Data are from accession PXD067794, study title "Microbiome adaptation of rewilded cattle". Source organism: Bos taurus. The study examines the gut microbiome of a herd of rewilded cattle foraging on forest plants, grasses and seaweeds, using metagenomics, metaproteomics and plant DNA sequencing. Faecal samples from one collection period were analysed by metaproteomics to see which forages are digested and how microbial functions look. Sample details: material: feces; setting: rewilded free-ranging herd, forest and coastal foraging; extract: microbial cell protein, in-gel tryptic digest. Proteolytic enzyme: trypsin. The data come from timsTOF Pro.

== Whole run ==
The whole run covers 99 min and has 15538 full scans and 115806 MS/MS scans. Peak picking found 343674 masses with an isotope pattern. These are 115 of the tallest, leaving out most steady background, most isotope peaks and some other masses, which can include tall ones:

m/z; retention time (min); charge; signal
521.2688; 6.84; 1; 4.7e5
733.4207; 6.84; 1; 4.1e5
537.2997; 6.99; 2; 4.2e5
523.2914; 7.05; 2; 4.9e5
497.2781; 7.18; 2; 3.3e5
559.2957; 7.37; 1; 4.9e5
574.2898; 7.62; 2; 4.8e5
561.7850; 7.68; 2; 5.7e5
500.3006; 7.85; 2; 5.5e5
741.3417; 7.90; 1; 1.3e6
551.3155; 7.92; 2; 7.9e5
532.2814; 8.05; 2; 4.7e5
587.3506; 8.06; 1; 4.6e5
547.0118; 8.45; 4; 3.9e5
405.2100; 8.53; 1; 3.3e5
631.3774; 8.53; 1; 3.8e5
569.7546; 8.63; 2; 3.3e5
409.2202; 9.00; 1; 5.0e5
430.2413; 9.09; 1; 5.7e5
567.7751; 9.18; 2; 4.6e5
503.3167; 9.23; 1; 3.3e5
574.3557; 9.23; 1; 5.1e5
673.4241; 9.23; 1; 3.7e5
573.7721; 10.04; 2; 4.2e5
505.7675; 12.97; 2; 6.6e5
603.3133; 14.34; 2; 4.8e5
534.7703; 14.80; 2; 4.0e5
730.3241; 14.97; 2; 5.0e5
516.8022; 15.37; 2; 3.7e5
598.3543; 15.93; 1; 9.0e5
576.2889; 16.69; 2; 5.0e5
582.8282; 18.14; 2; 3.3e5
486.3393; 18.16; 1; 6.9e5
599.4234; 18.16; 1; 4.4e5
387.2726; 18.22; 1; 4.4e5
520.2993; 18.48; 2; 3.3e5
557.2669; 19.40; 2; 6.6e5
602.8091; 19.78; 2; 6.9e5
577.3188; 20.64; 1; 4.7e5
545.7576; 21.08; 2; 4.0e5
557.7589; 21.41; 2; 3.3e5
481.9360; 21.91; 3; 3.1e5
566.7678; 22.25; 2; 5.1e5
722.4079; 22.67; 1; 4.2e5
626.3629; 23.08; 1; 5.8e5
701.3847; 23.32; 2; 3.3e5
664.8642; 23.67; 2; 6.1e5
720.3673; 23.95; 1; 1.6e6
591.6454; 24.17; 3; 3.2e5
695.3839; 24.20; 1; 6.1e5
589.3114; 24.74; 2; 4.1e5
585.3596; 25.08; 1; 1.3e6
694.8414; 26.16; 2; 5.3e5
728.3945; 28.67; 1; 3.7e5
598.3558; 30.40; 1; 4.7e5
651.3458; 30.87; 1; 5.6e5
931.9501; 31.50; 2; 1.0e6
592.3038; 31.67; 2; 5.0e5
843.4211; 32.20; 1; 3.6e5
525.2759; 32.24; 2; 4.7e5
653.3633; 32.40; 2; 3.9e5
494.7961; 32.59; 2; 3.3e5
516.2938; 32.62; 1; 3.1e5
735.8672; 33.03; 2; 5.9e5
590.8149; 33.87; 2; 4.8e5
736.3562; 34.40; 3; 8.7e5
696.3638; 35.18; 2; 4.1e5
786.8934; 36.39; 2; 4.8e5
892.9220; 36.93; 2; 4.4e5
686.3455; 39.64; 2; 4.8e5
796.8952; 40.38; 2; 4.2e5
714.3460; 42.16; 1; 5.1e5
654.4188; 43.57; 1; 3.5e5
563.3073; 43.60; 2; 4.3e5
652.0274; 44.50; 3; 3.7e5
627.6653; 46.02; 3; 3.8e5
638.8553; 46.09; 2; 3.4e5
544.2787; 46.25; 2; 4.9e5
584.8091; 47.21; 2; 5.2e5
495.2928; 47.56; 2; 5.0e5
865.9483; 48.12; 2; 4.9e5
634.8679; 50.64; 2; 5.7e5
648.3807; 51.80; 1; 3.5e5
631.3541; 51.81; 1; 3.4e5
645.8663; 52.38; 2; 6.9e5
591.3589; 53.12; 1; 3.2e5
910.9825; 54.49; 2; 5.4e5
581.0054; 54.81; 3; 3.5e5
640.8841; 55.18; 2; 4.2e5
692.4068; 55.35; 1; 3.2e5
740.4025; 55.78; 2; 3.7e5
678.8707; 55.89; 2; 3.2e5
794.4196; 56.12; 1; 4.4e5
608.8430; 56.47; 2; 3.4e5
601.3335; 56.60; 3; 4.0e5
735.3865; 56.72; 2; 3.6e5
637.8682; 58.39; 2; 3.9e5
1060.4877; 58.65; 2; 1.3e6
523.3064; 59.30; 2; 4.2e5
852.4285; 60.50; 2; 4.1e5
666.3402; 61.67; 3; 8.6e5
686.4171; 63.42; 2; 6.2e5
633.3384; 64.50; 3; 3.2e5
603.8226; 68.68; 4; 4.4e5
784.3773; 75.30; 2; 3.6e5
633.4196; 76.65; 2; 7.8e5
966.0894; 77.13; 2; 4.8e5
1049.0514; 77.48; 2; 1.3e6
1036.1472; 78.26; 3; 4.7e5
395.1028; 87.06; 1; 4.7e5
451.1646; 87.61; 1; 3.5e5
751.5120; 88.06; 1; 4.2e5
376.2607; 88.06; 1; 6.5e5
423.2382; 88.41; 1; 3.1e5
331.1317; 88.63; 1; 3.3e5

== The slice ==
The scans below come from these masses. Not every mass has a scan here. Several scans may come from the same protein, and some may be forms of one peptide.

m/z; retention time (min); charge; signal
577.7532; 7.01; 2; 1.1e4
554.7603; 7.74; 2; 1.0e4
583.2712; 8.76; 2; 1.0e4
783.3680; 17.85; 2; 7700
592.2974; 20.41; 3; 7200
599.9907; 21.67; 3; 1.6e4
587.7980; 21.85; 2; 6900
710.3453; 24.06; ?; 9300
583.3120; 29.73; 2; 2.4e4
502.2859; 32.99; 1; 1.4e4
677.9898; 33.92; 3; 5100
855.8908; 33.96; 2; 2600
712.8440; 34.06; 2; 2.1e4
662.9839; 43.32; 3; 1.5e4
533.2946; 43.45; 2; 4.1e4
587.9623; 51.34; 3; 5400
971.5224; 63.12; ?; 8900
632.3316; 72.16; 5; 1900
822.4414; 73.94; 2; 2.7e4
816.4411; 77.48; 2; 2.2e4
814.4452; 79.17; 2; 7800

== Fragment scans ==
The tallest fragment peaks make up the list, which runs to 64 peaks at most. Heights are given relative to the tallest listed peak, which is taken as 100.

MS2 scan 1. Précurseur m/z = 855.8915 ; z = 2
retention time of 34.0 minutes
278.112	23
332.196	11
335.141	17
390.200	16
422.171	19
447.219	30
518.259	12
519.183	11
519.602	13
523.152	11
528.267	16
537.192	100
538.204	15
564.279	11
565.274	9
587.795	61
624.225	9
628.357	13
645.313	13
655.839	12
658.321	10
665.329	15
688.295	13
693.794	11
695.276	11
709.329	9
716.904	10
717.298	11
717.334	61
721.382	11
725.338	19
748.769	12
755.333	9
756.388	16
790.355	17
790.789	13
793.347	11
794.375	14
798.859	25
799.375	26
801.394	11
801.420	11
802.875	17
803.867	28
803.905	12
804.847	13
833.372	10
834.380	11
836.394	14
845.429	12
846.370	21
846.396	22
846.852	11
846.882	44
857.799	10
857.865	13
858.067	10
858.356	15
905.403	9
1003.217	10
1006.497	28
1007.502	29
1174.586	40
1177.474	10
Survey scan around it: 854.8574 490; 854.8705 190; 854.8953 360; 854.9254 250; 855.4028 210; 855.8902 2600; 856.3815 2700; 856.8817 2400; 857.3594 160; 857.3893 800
Matched peaks: y3 +NEK 390.200, y4 +G 447.219, y5 +A 518.259, y6 +F 665.329, y10 1006.497, y12 +PA 1174.586, y12++ 587.795, y13++ +D 645.313, y15++ +GS 717.334, y16++ +Y 798.859, b2 +NY 278.112, b3 +G 335.141, b4 +S 422.171, b5 +D 537.192, y16-NH3++ 790.355, b5-H2O 519.183, prec-H2O++ 846.882, int LFA 332.196, y10 iso1 1007.502
Best candidate: NYGSDPAGGNLFAGNEK
Estimated confidence: 99%
From: a variant or close relative of Keratin, type I cytoskeletal 20 (KRT20, A6QQQ9)

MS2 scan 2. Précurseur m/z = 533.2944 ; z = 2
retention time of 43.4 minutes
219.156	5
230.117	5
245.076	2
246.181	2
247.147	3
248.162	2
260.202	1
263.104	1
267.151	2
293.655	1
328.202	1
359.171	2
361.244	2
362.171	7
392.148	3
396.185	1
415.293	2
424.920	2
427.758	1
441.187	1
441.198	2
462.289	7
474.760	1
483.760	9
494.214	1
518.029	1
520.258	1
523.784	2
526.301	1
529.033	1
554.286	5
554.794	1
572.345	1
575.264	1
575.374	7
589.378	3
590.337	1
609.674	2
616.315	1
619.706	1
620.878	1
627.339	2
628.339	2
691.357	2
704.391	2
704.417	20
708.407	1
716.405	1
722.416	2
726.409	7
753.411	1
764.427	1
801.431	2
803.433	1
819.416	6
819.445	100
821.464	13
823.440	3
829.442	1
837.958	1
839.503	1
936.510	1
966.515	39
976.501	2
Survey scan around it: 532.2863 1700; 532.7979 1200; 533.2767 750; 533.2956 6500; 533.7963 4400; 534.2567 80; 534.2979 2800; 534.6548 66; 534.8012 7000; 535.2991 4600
Matched peaks: y2 +TK 248.162, y3 +L 361.244, y4 +T 462.289, y5 +L 575.374, y6 +E 704.417, y7 +D 819.445, y8 +F 966.515, y8++ 483.760, b2 +VF 247.147, b3 +D 362.171, y7-H2O 801.431, y8-H2O++ 474.760, int DE 245.076, int FD 263.104, int FDE 392.148
Best candidate: VFDELTLTK
Estimated confidence: 99%
From: Keratin, type I cytoskeletal 20 (KRT20, A6QQQ9) (or a close relative)

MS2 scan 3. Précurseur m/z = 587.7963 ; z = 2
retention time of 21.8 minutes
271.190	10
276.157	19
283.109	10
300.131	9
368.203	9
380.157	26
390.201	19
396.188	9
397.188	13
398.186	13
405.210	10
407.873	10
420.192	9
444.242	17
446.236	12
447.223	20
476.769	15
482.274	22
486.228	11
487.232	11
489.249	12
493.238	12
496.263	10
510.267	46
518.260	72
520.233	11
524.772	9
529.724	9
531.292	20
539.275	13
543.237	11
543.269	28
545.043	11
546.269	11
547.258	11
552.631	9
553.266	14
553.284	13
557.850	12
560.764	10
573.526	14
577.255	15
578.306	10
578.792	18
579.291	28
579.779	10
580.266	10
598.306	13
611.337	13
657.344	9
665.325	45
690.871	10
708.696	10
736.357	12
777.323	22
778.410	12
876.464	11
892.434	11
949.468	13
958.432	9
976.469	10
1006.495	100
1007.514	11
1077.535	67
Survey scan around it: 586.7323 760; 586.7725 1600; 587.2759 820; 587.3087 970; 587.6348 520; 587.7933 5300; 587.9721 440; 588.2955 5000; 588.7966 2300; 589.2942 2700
Against scan 1, this peptide measures about 536.19 Da lighter. Shared peaks include scan 1's y3, y4, y5, y6 and y10.
Matched peaks: y2 +EK 276.157, y3 +N 390.201, y4 +G 447.223, y5 +A 518.260, y6 +F 665.325, y7 +L 778.410, y9 +GN 949.468, y10 +G 1006.495, y11 +A 1077.535, y11++ 539.275, b5 397.188, b6 +L 510.267, b7 +F 657.344, b5-NH3 380.157, b6-NH3 493.238, a6 482.274, prec-H2O++ 578.792, prec-NH3++ 579.291, int AGGN 300.131
Best candidate: PAGGNLFAGNEK
Estimated confidence: 99%
From: Keratin, type I cytoskeletal 20 (KRT20, A6QQQ9) (or a close relative)

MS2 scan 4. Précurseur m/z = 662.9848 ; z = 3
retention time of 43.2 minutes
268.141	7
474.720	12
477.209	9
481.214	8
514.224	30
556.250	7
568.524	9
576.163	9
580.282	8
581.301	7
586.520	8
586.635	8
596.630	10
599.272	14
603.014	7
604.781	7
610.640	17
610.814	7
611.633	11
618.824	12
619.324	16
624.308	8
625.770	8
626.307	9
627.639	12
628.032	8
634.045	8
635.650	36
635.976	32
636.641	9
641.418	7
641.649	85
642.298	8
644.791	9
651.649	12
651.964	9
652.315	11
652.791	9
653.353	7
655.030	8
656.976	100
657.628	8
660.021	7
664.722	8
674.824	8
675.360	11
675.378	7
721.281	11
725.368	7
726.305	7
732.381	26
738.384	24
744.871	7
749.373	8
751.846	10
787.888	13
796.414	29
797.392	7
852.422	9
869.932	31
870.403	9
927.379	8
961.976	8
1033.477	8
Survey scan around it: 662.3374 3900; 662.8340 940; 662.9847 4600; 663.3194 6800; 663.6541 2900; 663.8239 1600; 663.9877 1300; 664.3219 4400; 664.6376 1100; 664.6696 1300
Matched peaks: y6 738.384, y10++ 618.824, y11++ +L 675.360, y12++ +N 732.381, y13++ +Q 796.414, y14++ +M[+15.9949] 869.932, y13-NH3++ 787.888, prec-CH4SO+++ 641.649, prec-H2O+++ 656.976, y10++ iso1 619.324
Best candidate: M[+15.9949]TM[+15.9949]QNLNDRLASYLER
Estimated confidence: 90%
From: Keratin, type I cytoskeletal 20 (KRT20, A6QQQ9) (or a close relative)

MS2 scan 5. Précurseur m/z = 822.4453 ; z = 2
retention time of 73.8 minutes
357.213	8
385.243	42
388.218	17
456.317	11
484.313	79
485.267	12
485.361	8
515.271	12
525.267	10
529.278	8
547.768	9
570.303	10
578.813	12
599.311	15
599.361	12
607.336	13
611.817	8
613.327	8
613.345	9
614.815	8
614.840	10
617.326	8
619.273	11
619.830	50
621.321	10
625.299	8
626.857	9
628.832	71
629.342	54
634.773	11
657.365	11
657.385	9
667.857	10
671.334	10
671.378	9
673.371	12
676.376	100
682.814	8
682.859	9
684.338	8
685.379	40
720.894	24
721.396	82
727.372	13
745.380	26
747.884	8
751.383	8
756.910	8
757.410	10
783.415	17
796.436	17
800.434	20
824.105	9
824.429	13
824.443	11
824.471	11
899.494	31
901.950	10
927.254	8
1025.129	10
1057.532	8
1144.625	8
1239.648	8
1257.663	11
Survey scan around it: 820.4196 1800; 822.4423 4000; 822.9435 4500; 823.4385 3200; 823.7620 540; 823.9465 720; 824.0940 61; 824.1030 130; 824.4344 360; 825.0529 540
Matched peaks: y4 388.218, y6 +QT 617.326, y7 +Q 745.380, b4 385.243, b5 +V 484.313, b7 +NW[+15.9949] 800.434, b8 +V 899.494, y6-H2O 599.311, y7-H2O 727.372, b11-NH3 1239.648, a5 456.317, int TLAA 357.213, int LVNW[+15.9949] 529.278
Best candidate: VTALVNW[+15.9949]VQQTLAAN
Estimated confidence: 40%
From: Chymotrypsinogen A (P00766), if the peptide is right

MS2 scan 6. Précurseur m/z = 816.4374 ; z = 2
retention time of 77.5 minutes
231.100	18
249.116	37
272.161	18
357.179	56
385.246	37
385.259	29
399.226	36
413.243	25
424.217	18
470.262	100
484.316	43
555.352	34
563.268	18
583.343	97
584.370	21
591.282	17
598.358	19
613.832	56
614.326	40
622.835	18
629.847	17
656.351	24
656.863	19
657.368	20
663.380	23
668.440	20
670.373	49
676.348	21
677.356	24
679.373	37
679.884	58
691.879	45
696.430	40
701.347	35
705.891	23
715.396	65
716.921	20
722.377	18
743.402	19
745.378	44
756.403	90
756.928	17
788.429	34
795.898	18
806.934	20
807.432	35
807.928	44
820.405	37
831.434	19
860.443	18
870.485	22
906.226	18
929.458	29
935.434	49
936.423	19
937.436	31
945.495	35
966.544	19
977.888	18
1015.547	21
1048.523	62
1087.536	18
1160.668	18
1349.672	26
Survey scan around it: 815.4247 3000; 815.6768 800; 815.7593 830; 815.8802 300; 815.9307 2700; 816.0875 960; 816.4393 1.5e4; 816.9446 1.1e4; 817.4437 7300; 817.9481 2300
Matched peaks: y7 745.378, b3 +VTA 272.161, b4 +L 385.246, b5 +V 484.316, b6 +N 598.358, b7 +W[+3.9949] 788.429, b9 +VQ 1015.547, b8-NH3 870.485, prec-H2O++ 807.432, prec-NH3++ 807.928
Best candidate: VTALVNW[+3.9949]VQQTLAAN
Estimated confidence: 75%
From: Chymotrypsinogen A (P00766), if the peptide is right

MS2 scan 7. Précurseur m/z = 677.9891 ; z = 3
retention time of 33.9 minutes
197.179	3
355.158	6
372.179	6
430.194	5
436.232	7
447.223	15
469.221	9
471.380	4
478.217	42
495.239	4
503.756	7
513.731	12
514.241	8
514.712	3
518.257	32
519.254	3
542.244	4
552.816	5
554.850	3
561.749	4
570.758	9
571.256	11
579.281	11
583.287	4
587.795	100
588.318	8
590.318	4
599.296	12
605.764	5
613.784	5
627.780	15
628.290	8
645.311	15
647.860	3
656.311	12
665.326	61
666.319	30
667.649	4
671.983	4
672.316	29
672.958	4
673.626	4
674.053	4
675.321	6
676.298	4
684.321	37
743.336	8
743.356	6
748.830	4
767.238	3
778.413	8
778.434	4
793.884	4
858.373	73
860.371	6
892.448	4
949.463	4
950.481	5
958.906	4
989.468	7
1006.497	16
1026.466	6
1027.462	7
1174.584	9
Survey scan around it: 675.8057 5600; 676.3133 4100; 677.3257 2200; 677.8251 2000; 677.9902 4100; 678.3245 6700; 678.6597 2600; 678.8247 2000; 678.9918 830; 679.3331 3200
Relative to scan 1, the neutral mass is about 321.18 Da heavier. The peaks in common include scan 1's y4, y5, y6, y10, y12, y12++ and y13++. Shifted by that mass: that scan's b2 to 599.296 (b5 here), b3 to 656.311 (b6 here), b4 to 743.356 (b7 here), b5 to 858.373 (b8 here).
Matched peaks: y4 447.223, y5 +A 518.257, y6 +F 665.326, y7 +L 778.413, y8 +N 892.448, y9 +G 949.463, y10 +G 1006.497, y10++ 503.756, y12 +PA 1174.584, y12++ 587.795, y13++ +D 645.311, b4 436.232, b5 +Y 599.296, b6 +G 656.311, b7 +S 743.356, b7++ 372.179, b8 +D 858.373, b9++ +P 478.217, b10 +A 1026.466, b10++ 513.731, b11++ +G 542.244, b12++ +G 570.758, b13++ +N 627.780, b14++ +L 684.321, y4-NH3 430.194, y10-NH3 989.468, y10-NH3++ 495.239, y12-NH3++ 579.281, b12-H2O++ 561.749, b14-H2O++ 675.321, prec-H2O+++ 671.983, prec-NH3+++ 672.316, b12++ iso1 571.256, b10 iso1 1027.462
Best candidate: HLANYGSDPAGGNLFAGNEK
Estimated confidence: 99%
From: a variant or close relative of Keratin, type I cytoskeletal 20 (KRT20, A6QQQ9)

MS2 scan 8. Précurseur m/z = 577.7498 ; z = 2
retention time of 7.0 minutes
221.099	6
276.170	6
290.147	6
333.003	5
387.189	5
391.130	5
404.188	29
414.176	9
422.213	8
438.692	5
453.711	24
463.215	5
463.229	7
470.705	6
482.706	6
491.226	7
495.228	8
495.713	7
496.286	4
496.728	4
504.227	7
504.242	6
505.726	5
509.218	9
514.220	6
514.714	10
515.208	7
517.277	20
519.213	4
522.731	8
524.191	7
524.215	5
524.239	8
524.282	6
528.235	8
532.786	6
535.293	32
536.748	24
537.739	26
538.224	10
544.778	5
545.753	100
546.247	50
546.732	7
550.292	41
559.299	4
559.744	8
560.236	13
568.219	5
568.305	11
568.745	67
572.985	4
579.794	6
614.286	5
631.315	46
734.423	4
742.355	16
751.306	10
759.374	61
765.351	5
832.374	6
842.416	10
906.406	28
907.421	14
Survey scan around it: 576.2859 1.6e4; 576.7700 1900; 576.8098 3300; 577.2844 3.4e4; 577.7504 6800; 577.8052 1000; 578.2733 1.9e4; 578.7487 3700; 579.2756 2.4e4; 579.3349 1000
Matched peaks: y2 +DR 290.147, y3 +N 404.188, y4 +L 517.277, y5 +N 631.315, y6 +Q 759.374, y7 +M[+15.9949] 906.406, y7++ 453.711, y8++ +T 504.227, b4 524.191, b6 +NL 751.306, y5-NH3 614.286, y6-NH3 742.355, y7-CH4SO 842.416, y8-H2O++ 495.228, y8-NH3++ 495.713, a2 221.099, prec-CH4SO++ 545.753, prec-H2O++ 568.745
Best candidate: M[+15.9949]TM[+15.9949]QNLNDR
Estimated confidence: 99%
From: Keratin, type I cytoskeletal 20 (KRT20, A6QQQ9) (or a close relative)

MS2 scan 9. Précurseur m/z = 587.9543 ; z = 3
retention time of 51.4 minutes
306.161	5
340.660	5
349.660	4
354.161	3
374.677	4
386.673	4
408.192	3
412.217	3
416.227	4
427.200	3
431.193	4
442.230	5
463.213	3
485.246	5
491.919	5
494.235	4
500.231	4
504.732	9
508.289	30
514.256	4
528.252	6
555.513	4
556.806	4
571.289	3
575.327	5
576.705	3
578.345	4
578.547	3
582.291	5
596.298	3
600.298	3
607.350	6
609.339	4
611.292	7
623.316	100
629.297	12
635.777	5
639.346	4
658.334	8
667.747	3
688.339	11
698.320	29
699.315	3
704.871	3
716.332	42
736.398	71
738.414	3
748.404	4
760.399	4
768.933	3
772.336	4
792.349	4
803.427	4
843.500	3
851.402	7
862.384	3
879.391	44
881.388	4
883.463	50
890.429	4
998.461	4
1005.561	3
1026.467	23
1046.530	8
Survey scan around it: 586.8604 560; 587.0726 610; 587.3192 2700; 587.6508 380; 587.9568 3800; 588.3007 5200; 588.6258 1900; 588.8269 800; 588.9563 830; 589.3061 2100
Matched peaks: y4 508.289, y5 +D 623.316, y6 +L 736.398, y7 +F 883.463, y7++ 442.230, y8 +Y 1046.530, b6 528.252, b7 +T 629.297, b8 +S 716.332, b9 +Y 879.391, b10 +F 1026.467, b7-H2O 611.292, b8-H2O 698.320, b8-NH3 699.315, b8-H2O++ 349.660, b9-NH3 862.384, b9-H2O++ 431.193, b10-H2O++ 504.732, a8 688.339, a9 851.402, prec-NH3+++ 582.291
Best candidate: ARGGEGTSYFLDFSVR
Estimated confidence: 90%
From: Histidine-rich glycoprotein (BTHRG, Q9BGU1)

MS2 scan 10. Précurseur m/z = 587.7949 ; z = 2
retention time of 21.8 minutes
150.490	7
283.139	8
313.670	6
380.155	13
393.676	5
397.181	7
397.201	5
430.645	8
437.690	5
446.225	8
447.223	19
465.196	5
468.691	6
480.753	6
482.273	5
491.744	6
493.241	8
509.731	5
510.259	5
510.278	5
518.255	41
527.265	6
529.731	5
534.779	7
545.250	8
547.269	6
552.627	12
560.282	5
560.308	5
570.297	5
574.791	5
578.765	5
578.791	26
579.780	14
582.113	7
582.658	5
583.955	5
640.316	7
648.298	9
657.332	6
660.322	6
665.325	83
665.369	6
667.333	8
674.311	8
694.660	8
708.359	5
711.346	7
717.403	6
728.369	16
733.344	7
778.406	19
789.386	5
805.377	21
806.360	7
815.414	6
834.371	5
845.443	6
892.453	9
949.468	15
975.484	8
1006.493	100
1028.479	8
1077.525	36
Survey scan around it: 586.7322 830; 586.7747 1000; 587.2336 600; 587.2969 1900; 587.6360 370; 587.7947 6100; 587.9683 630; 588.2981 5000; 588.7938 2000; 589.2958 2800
The same precursor as scan 3 and at about the same time. Recurring here: scan 3's b7, y4, y5, y6, y7, y9, y10 and y11.
Matched peaks: y4 447.223, y5 +A 518.255, y6 +F 665.325, y7 +L 778.406, y8 +N 892.453, y9 +G 949.468, y10 +G 1006.493, y11 +A 1077.525, b4 283.139, b5 +N 397.181, b6 +L 510.259, b7 +F 657.332, b8 +A 728.369, b11 +GNE 1028.479, y6-NH3 648.298, b5-NH3 380.155, b6-NH3 493.241, b8-NH3 711.346, a6 482.273, prec-H2O++ 578.791
Best candidate: PAGGNLFAGNEK
Estimated confidence: 99%
From: Keratin, type I cytoskeletal 20 (KRT20, A6QQQ9) (or a close relative)

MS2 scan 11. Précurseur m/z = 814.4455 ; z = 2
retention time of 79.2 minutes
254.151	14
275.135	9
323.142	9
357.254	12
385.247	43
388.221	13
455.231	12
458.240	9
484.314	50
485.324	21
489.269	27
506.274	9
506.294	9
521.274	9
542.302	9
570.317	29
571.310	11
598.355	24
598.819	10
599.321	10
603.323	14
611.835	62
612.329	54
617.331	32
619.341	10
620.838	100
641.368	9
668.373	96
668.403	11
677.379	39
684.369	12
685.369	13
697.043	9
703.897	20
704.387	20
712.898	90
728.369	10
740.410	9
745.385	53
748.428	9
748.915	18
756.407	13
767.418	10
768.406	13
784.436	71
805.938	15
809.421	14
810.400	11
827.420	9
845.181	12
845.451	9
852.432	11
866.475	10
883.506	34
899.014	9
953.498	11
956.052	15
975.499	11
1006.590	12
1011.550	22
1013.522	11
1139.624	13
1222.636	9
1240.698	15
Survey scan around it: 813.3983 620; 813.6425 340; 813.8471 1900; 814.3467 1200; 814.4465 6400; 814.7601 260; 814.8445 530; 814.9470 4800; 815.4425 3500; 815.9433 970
Matched peaks: y3 +AAN 275.135, y4 +L 388.221, y5 +T 489.269, y6 +Q 617.331, y7 +Q 745.385, b4 385.247, b5 +V 484.314, b6 +N 598.355, b7 +W 784.436, b8 +V 883.506, b9 +Q 1011.550, b10 +Q 1139.624, y6-H2O 599.321, y7-NH3 728.369, y8-NH3 827.420, y9-NH3 1013.522, b3-H2O 254.151, b7-NH3 767.418, b8-NH3 866.475, prec-NH3++ 805.938
Best candidate: VTALVNWVQQTLAAN
Estimated confidence: 99%
From: Chymotrypsinogen A (P00766)

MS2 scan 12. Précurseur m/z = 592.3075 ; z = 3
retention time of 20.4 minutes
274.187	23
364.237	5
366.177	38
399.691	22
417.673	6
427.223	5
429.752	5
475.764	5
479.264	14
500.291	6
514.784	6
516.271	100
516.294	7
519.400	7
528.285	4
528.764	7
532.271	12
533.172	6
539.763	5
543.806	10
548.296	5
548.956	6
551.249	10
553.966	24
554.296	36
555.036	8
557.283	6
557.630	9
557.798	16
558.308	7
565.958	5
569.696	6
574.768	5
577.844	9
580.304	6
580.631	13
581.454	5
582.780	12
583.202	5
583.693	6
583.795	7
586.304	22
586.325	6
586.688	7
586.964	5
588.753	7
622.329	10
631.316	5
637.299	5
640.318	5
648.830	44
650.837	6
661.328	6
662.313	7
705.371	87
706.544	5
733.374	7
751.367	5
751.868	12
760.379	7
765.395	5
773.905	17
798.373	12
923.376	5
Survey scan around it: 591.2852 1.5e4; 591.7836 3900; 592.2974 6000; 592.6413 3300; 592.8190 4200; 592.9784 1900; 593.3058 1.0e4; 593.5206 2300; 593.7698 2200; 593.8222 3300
Matched peaks: y2 +VR 274.187, y4 +EE 532.271, y6 +HE 798.373, y6++ 399.691, y10++ 648.830, y11++ +L 705.371, y12++ +H 773.905, y12+++ 516.271, y13+++ +L 553.966, b3 +DLH 366.177, b4 +L 479.264, b9++ 557.798, b10++ +E 622.329, b12++ +EE 751.367, y10-NH3++ 640.318, y12-NH3++ 765.395, prec-H2O+++ 586.304, int LHL 364.237, y13+++ iso1 554.296
Best candidate: DLHLLQKEHEEEVR
Estimated confidence: 99%
From: Keratin, type I cytoskeletal 20 (KRT20, A6QQQ9) (or a close relative)

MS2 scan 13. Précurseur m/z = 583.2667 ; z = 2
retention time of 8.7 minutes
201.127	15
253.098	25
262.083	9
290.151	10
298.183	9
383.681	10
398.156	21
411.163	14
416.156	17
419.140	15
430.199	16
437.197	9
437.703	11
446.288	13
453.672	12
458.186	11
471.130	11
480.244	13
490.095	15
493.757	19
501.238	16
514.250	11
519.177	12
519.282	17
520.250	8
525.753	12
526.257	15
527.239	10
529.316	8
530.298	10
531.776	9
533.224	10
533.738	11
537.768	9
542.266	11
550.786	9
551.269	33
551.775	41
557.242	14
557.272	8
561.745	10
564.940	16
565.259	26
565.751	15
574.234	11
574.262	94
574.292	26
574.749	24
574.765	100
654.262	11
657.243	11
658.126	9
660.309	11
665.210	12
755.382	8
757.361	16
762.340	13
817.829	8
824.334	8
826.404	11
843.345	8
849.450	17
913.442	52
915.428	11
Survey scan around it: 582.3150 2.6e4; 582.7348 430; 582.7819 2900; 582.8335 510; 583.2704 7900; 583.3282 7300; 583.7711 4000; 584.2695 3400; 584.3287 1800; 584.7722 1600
Matched peaks: y6 755.382, y7 +A 826.404, y8 +S 913.442, y9++ +H 525.753, b2 +DH 253.098, b4 +SA 411.163, b5 +Y 574.234, b8++ +M[+15.9949]GQ 453.672, y8-CH4SO 849.450, y9-CH4SO++ 493.757, prec-CH4SO++ 551.269, prec-H2O++ 574.262, prec-NH3++ 574.749, y9++ iso1 526.257, prec-CH4SO++ iso1 551.775, prec-H2O++ iso1 574.765
Best candidate: DHSAYM[+15.9949]GQIK
Estimated confidence: 99%
From: Keratin, type I cytoskeletal 20 (KRT20, A6QQQ9) (or a close relative)

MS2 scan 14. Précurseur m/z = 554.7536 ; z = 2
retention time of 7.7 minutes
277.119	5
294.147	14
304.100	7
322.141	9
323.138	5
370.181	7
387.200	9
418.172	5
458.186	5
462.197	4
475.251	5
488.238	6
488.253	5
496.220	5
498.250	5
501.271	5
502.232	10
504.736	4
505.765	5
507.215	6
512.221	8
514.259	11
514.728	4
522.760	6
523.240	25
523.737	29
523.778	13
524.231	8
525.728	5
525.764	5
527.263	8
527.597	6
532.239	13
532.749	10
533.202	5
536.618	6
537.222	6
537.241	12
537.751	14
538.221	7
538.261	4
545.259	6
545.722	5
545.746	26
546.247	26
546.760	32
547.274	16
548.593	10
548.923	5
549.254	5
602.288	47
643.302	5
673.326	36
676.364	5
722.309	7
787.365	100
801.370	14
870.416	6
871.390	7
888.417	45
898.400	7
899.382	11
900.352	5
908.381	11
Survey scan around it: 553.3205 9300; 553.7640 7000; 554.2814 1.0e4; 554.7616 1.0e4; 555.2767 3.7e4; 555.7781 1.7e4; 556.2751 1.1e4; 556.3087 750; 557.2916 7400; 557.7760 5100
Matched peaks: y3 +PDR 387.200, y4 +T 488.253, y5 +N 602.288, y6 +A 673.326, y7 +N 787.365, y8 +T 888.417, b2 +[+57.0215]-YT 322.141, b4 +NA 507.215, b6 +NT 722.309, y8-H2O 870.416, y8-NH3 871.390, b3-H2O 418.172, a2 294.147, prec-H2O++ 545.746, prec-NH3++ 546.247
Best candidate: [+57.0215]-YTNANTPDR
Estimated confidence: 85%
From: Chymotrypsinogen A (P00766)

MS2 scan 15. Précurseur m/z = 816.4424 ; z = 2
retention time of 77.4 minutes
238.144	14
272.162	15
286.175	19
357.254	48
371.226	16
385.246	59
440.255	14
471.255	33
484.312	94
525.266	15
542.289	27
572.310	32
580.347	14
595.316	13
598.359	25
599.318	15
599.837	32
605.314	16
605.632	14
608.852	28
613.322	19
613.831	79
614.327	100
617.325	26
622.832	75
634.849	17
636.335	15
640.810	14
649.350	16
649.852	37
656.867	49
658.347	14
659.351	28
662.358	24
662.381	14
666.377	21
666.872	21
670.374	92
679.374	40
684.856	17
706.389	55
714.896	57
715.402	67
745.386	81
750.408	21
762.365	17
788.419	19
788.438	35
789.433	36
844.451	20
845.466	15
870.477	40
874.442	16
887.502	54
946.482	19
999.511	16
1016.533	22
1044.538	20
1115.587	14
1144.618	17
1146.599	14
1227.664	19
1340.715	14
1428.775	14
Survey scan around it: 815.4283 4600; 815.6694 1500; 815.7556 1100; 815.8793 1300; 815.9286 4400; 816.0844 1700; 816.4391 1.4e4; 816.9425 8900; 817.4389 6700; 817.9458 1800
Compared with scan 11, the neutral mass is about 3.99 Da heavier. Recurring here: scan 11's b4, b5, b6, y6 and y7. Shifted by that mass: that scan's b7 to 788.438, b8 to 887.502.
Matched peaks: y6 617.325, y7 +Q 745.386, y8 +V 844.451, b3 +VTA 272.162, b4 +L 385.246, b5 +V 484.312, b6 +N 598.359, b7 +W[+3.9949] 788.438, b8 +V 887.502, b13 1428.775, y5-H2O 471.255, y6-H2O 599.318, y9-H2O 1016.533, b6-H2O 580.347, b8-NH3 870.477, b12-NH3 1340.715, int TAL 286.175
Best candidate: VTALVNW[+3.9949]VQQTLAAN
Estimated confidence: 90%
From: Chymotrypsinogen A (P00766)

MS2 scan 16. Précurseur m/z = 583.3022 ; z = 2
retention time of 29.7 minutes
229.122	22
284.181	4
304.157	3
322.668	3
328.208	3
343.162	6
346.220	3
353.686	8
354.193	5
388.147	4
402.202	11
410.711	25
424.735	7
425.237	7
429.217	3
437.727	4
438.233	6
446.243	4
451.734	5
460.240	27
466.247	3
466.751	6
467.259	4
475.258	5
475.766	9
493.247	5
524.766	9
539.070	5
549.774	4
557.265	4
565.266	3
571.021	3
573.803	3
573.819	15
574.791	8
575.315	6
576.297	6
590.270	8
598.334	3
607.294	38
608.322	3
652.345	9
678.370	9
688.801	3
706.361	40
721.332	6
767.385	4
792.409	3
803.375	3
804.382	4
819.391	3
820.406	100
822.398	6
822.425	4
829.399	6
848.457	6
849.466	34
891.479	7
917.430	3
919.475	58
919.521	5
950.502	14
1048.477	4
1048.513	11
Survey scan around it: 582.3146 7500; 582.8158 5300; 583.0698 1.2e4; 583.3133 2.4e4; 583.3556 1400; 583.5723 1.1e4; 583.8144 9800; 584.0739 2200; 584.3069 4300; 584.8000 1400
Matched peaks: y4 460.240, b5 493.247, b6 +N 607.294, b6++ 304.157, b7 +V 706.361, b7++ 353.686, b8 +N 820.406, b8++ 410.711, b9 +V 919.475, b10 +E 1048.513, b10++ 524.766, y2-H2O 229.122, b6-NH3 590.270, b8-NH3 803.375, b9-NH3++ 451.734, a7 678.370, a8 792.409, a9 891.479, prec-NH3++ 574.791, int NVE 343.162
Best candidate: AHLGNNVNVEV
Estimated confidence: 99%
From: Keratin, type I cytoskeletal 20 (KRT20, A6QQQ9) (or a close relative)

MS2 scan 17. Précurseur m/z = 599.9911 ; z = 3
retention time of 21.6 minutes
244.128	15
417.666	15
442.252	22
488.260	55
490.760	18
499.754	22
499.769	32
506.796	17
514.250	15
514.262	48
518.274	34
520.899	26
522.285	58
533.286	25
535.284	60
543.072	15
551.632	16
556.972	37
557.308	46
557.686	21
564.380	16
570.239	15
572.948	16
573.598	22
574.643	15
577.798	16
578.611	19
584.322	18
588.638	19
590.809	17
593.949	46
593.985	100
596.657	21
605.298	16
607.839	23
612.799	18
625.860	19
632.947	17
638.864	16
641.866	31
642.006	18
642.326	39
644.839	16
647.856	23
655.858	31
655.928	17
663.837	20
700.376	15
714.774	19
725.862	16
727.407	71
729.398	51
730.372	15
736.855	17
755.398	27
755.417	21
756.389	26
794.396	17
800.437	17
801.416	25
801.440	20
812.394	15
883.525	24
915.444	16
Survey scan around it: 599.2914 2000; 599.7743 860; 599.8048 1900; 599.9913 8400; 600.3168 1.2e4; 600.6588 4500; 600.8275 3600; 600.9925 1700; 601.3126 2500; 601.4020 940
Matched peaks: y4 488.260, y6 +QL 729.398, y7 +A 800.437, y9++ +KD 522.285, y12++ +DQI 700.376, b4 514.262, b5 +Q 642.326, b6 +I 755.398, b7++ +K 442.252, b8++ +D 499.769, b9++ +A 535.284, b11++ +QL 655.858, y5-NH3 584.322, b8-H2O++ 490.760, b10-NH3++ 590.809, a6 727.407, prec-H2O+++ 593.985
Best candidate: ELRDQIKDAQLQNAR
Estimated confidence: 99%
From: Keratin, type I cytoskeletal 20 (KRT20, A6QQQ9) (or a close relative)

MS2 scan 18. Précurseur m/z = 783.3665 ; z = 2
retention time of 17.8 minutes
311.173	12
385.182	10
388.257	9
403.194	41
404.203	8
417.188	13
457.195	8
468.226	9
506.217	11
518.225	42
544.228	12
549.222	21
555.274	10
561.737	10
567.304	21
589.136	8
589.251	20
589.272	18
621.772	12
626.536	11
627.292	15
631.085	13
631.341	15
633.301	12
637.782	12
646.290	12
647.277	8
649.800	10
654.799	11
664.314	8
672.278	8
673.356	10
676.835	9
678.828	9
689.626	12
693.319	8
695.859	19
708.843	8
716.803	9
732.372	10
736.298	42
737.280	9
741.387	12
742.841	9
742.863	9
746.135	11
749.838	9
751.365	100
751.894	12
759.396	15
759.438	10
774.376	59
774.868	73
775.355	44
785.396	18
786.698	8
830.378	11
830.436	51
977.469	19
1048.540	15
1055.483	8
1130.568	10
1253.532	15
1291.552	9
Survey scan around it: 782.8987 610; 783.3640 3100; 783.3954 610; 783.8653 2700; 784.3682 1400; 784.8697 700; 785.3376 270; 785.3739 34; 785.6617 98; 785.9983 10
Matched peaks: y3 +LQK 388.257, y5 +EN 631.341, y6 +Q 759.396, y7 +A 830.436, y8 +M[+15.9949] 977.469, b3 +[-17.0265]-QKY 403.194, b4 +D 518.225, b5 +A 589.251, b6 +M[+15.9949] 736.298, b11 1291.552, b11++ 646.290, y6-H2O 741.387, y11-H2O++ 654.799, b3-H2O 385.182, b11-NH3++ 637.782, prec-CH4SO++ 751.365, prec-H2O++ 774.376, prec-NH3++ 774.868
Best candidate: [-17.0265]-QKYDAM[+15.9949]AQENLQK
Estimated confidence: 99%
From: Keratin, type I cytoskeletal 20 (KRT20, A6QQQ9) (or a close relative)

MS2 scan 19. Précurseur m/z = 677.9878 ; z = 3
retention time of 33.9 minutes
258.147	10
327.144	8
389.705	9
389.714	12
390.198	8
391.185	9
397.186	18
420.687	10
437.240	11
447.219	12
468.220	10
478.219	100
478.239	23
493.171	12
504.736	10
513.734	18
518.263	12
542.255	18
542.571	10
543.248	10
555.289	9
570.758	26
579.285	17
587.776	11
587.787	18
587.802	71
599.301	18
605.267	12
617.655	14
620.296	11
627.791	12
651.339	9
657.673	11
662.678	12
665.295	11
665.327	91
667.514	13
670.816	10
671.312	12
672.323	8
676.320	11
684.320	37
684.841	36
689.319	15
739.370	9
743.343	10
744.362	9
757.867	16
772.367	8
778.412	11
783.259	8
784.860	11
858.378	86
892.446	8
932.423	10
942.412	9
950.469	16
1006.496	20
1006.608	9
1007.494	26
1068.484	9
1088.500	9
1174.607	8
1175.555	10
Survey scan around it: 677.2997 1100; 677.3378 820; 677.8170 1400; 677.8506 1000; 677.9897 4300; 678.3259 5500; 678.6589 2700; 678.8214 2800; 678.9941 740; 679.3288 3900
Same precursor as scan 7 and at about the same time. Recurring here: scan 7's y4, y5, y6, y7, y8, y10, y12 and y12++.
Matched peaks: y3 +NEK 390.198, y4 +G 447.219, y5 +A 518.263, y6 +F 665.327, y7 +L 778.412, y7++ 389.705, y8 +N 892.446, y10 +GG 1006.496, y12 +PA 1174.607, y12++ 587.802, b5 599.301, b7 +GS 743.343, b8 +D 858.378, b9++ +P 478.219, b10++ +A 513.734, b11++ +G 542.255, b12++ +G 570.758, b13++ +N 627.791, b14++ +L 684.320, b15++ +F 757.867, y2-H2O 258.147, y12-NH3++ 579.285, b8-H2O++ 420.687, b10-H2O++ 504.736, b16-NH3++ 784.860, prec-NH3+++ 672.323, int PAGGN 397.186
Best candidate: HLANYGSDPAGGNLFAGNEK
Estimated confidence: 99%
From: a variant or close relative of Keratin, type I cytoskeletal 20 (KRT20, A6QQQ9)

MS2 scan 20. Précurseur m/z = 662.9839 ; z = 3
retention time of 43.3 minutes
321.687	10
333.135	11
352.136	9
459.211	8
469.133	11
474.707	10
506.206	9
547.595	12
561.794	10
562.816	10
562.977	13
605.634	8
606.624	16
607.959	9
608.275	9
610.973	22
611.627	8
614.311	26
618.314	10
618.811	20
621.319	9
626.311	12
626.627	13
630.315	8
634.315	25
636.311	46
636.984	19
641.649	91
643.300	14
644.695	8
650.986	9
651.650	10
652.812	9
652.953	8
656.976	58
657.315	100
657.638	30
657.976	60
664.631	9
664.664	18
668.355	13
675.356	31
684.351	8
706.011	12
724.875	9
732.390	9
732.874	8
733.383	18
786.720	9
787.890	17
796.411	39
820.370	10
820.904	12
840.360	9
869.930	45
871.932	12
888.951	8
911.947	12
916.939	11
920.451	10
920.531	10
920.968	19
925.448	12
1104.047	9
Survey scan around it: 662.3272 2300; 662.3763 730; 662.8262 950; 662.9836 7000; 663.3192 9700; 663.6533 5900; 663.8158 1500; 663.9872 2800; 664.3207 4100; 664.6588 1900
The same precursor as scan 4 and at about the same time. Recurring here: that scan's y10++, y11++, y12++, y13++ and y14++.
Matched peaks: y9++ 561.794, y10++ +N 618.811, y11++ +L 675.356, y12++ +N 732.390, y13++ +Q 796.411, y14++ +M[+15.9949] 869.930, y15++ +T 920.451, y13-NH3++ 787.890, y15-NH3++ 911.947, prec-CH4SO+++ 641.649, prec-H2O+++ 656.976, prec-NH3+++ 657.315
Best candidate: M[+15.9949]TM[+15.9949]QNLNDRLASYLER
Estimated confidence: 90%
From: Keratin, type I cytoskeletal 20 (KRT20, A6QQQ9) (or a close relative)

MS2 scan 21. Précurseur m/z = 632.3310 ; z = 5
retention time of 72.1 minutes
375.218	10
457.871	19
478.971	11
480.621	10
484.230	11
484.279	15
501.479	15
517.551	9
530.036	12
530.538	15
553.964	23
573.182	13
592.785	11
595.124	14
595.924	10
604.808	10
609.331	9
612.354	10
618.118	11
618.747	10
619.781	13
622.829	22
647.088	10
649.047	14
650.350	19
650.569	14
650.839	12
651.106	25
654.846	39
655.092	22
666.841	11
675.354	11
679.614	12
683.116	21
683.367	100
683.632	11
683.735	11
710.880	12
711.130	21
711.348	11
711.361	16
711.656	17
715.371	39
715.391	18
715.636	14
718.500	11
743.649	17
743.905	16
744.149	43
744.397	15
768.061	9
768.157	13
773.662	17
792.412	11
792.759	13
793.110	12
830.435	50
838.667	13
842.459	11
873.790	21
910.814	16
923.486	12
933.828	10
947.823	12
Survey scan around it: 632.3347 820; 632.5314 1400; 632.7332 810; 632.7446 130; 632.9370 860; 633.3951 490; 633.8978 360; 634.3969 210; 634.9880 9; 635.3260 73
Matched peaks: y13++ 830.435, y13+++ 553.964, y19+++ 792.412, y24^5 595.124, b12-H2O++ 683.367
Best candidate: ADLEIQIEELTKDLHLLQKEHEEEVR
Estimated confidence: 60%
From: Keratin, type I cytoskeletal 20 (KRT20, A6QQQ9) (or a close relative), if the peptide is right

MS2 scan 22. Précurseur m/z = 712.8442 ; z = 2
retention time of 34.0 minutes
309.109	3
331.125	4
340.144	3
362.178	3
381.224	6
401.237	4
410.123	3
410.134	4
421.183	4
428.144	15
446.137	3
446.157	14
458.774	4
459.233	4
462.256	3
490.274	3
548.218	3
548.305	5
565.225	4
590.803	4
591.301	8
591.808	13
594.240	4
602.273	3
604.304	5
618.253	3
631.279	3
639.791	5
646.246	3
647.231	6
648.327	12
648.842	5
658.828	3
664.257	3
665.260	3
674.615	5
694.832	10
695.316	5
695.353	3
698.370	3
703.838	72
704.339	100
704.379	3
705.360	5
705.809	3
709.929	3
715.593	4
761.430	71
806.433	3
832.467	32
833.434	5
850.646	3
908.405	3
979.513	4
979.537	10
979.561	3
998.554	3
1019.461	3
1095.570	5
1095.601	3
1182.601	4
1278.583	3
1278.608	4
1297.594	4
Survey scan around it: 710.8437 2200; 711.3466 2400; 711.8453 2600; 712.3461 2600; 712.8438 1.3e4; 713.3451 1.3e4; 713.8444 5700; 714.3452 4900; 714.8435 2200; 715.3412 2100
Matched peaks: y6 761.430, y6++ 381.224, y7 +A 832.467, y8 +F 979.537, y8++ 490.274, y10++ +SD 591.301, y11++ +N 648.327, b3 +ENS 331.125, b4 +D 446.157, b6 +FA 664.257, b11 1278.583, b11++ 639.791, y11-NH3 1278.608, b4-H2O 428.144, b6-H2O 646.246, b6-NH3 647.231, b11-NH3++ 631.279, prec-H2O++ 703.838, prec-NH3++ 704.339
Best candidate: ENSDFAPFRVDK
Estimated confidence: 99%
From: Histidine-rich glycoprotein (BTHRG, Q9BGU1)

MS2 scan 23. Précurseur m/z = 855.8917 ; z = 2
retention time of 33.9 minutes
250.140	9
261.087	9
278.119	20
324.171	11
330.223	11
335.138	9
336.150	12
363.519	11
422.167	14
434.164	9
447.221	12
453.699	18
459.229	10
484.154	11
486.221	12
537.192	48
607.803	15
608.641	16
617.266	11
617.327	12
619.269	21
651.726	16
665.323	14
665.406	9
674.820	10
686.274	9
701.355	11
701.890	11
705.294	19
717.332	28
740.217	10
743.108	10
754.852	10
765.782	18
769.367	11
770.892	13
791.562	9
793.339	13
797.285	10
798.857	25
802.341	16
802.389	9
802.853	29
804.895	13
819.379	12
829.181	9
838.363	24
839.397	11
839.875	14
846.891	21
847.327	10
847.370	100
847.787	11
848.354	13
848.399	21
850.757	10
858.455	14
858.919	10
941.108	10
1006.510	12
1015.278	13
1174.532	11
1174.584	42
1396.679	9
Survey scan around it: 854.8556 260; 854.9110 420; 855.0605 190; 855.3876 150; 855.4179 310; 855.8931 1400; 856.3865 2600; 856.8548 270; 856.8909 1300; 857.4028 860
Same precursor as scan 1 and at about the same time. Recurring here: scan 1's b4, b5, y4, y6, y10, y12, y15++ and y16++.
Matched peaks: y4 447.221, y6 +FA 665.323, y10 1006.510, y12 +PA 1174.584, y15++ +GSD 717.332, y16++ +Y 798.857, b2 +NY 278.119, b3 +G 335.138, b4 +S 422.167, b5 +D 537.192, b7 +PA 705.294, b2-NH3 261.087, prec-H2O++ 846.891, prec-NH3++ 847.370
Best candidate: NYGSDPAGGNLFAGNEK
Estimated confidence: 99%
From: a variant or close relative of Keratin, type I cytoskeletal 20 (KRT20, A6QQQ9)

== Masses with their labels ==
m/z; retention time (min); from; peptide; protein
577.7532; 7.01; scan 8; M[+15.9949]TM[+15.9949]QNLNDR; KRT20 (or a close relative)
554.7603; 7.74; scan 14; [+57.0215]-YTNANTPDR; Chymotrypsinogen A (P00766)
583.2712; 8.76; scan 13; DHSAYM[+15.9949]GQIK; KRT20 (or a close relative)
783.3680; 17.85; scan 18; [-17.0265]-QKYDAM[+15.9949]AQENLQK; KRT20 (or a close relative)
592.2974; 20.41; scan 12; DLHLLQKEHEEEVR; KRT20 (or a close relative)
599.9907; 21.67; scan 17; ELRDQIKDAQLQNAR; KRT20 (or a close relative)
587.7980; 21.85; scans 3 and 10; PAGGNLFAGNEK; KRT20 (or a close relative)
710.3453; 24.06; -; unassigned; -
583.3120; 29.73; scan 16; AHLGNNVNVEV; KRT20 (or a close relative)
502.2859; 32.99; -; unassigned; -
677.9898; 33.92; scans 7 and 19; HLANYGSDPAGGNLFAGNEK; a variant or close relative of KRT20
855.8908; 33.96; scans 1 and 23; NYGSDPAGGNLFAGNEK; a variant or close relative of KRT20
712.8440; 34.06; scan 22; ENSDFAPFRVDK; BTHRG
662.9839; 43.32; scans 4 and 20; M[+15.9949]TM[+15.9949]QNLNDRLASYLER; KRT20 (or a close relative)
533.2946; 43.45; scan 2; VFDELTLTK; KRT20 (or a close relative)
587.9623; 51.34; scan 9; ARGGEGTSYFLDFSVR; BTHRG
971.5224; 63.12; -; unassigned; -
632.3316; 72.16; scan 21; ADLEIQIEELTKDLHLLQKEHEEEVR (uncertain); KRT20 (or a close relative), if the peptide is right
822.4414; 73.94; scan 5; VTALVNW[+15.9949]VQQTLAAN (only a guess); Chymotrypsinogen A (P00766), if the peptide is right
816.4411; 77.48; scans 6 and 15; VTALVNW[+3.9949]VQQTLAAN; Chymotrypsinogen A (P00766)
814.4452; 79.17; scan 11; VTALVNWVQQTLAAN; Chymotrypsinogen A (P00766)

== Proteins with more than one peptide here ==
- Scans 1, 2, 3, 4, 7, 8, 10, 12, 13, 16, 17, 18, 19, 20 and 23: 11 peptides of Keratin, type I cytoskeletal 20 (KRT20, A6QQQ9) or of its close relatives. Scan 21 may belong here too.
- Scans 9 and 22: 2 peptides of Histidine-rich glycoprotein (BTHRG, Q9BGU1). These scans cover residues 171-182 and 189-204 of its 546 residues.
- Scans 11, 14 and 15: 2 peptides of Chymotrypsinogen A (P00766). These scans cover residues 146-154 and 231-245 of its 245 residues. Scans 5 and 6 may belong here too.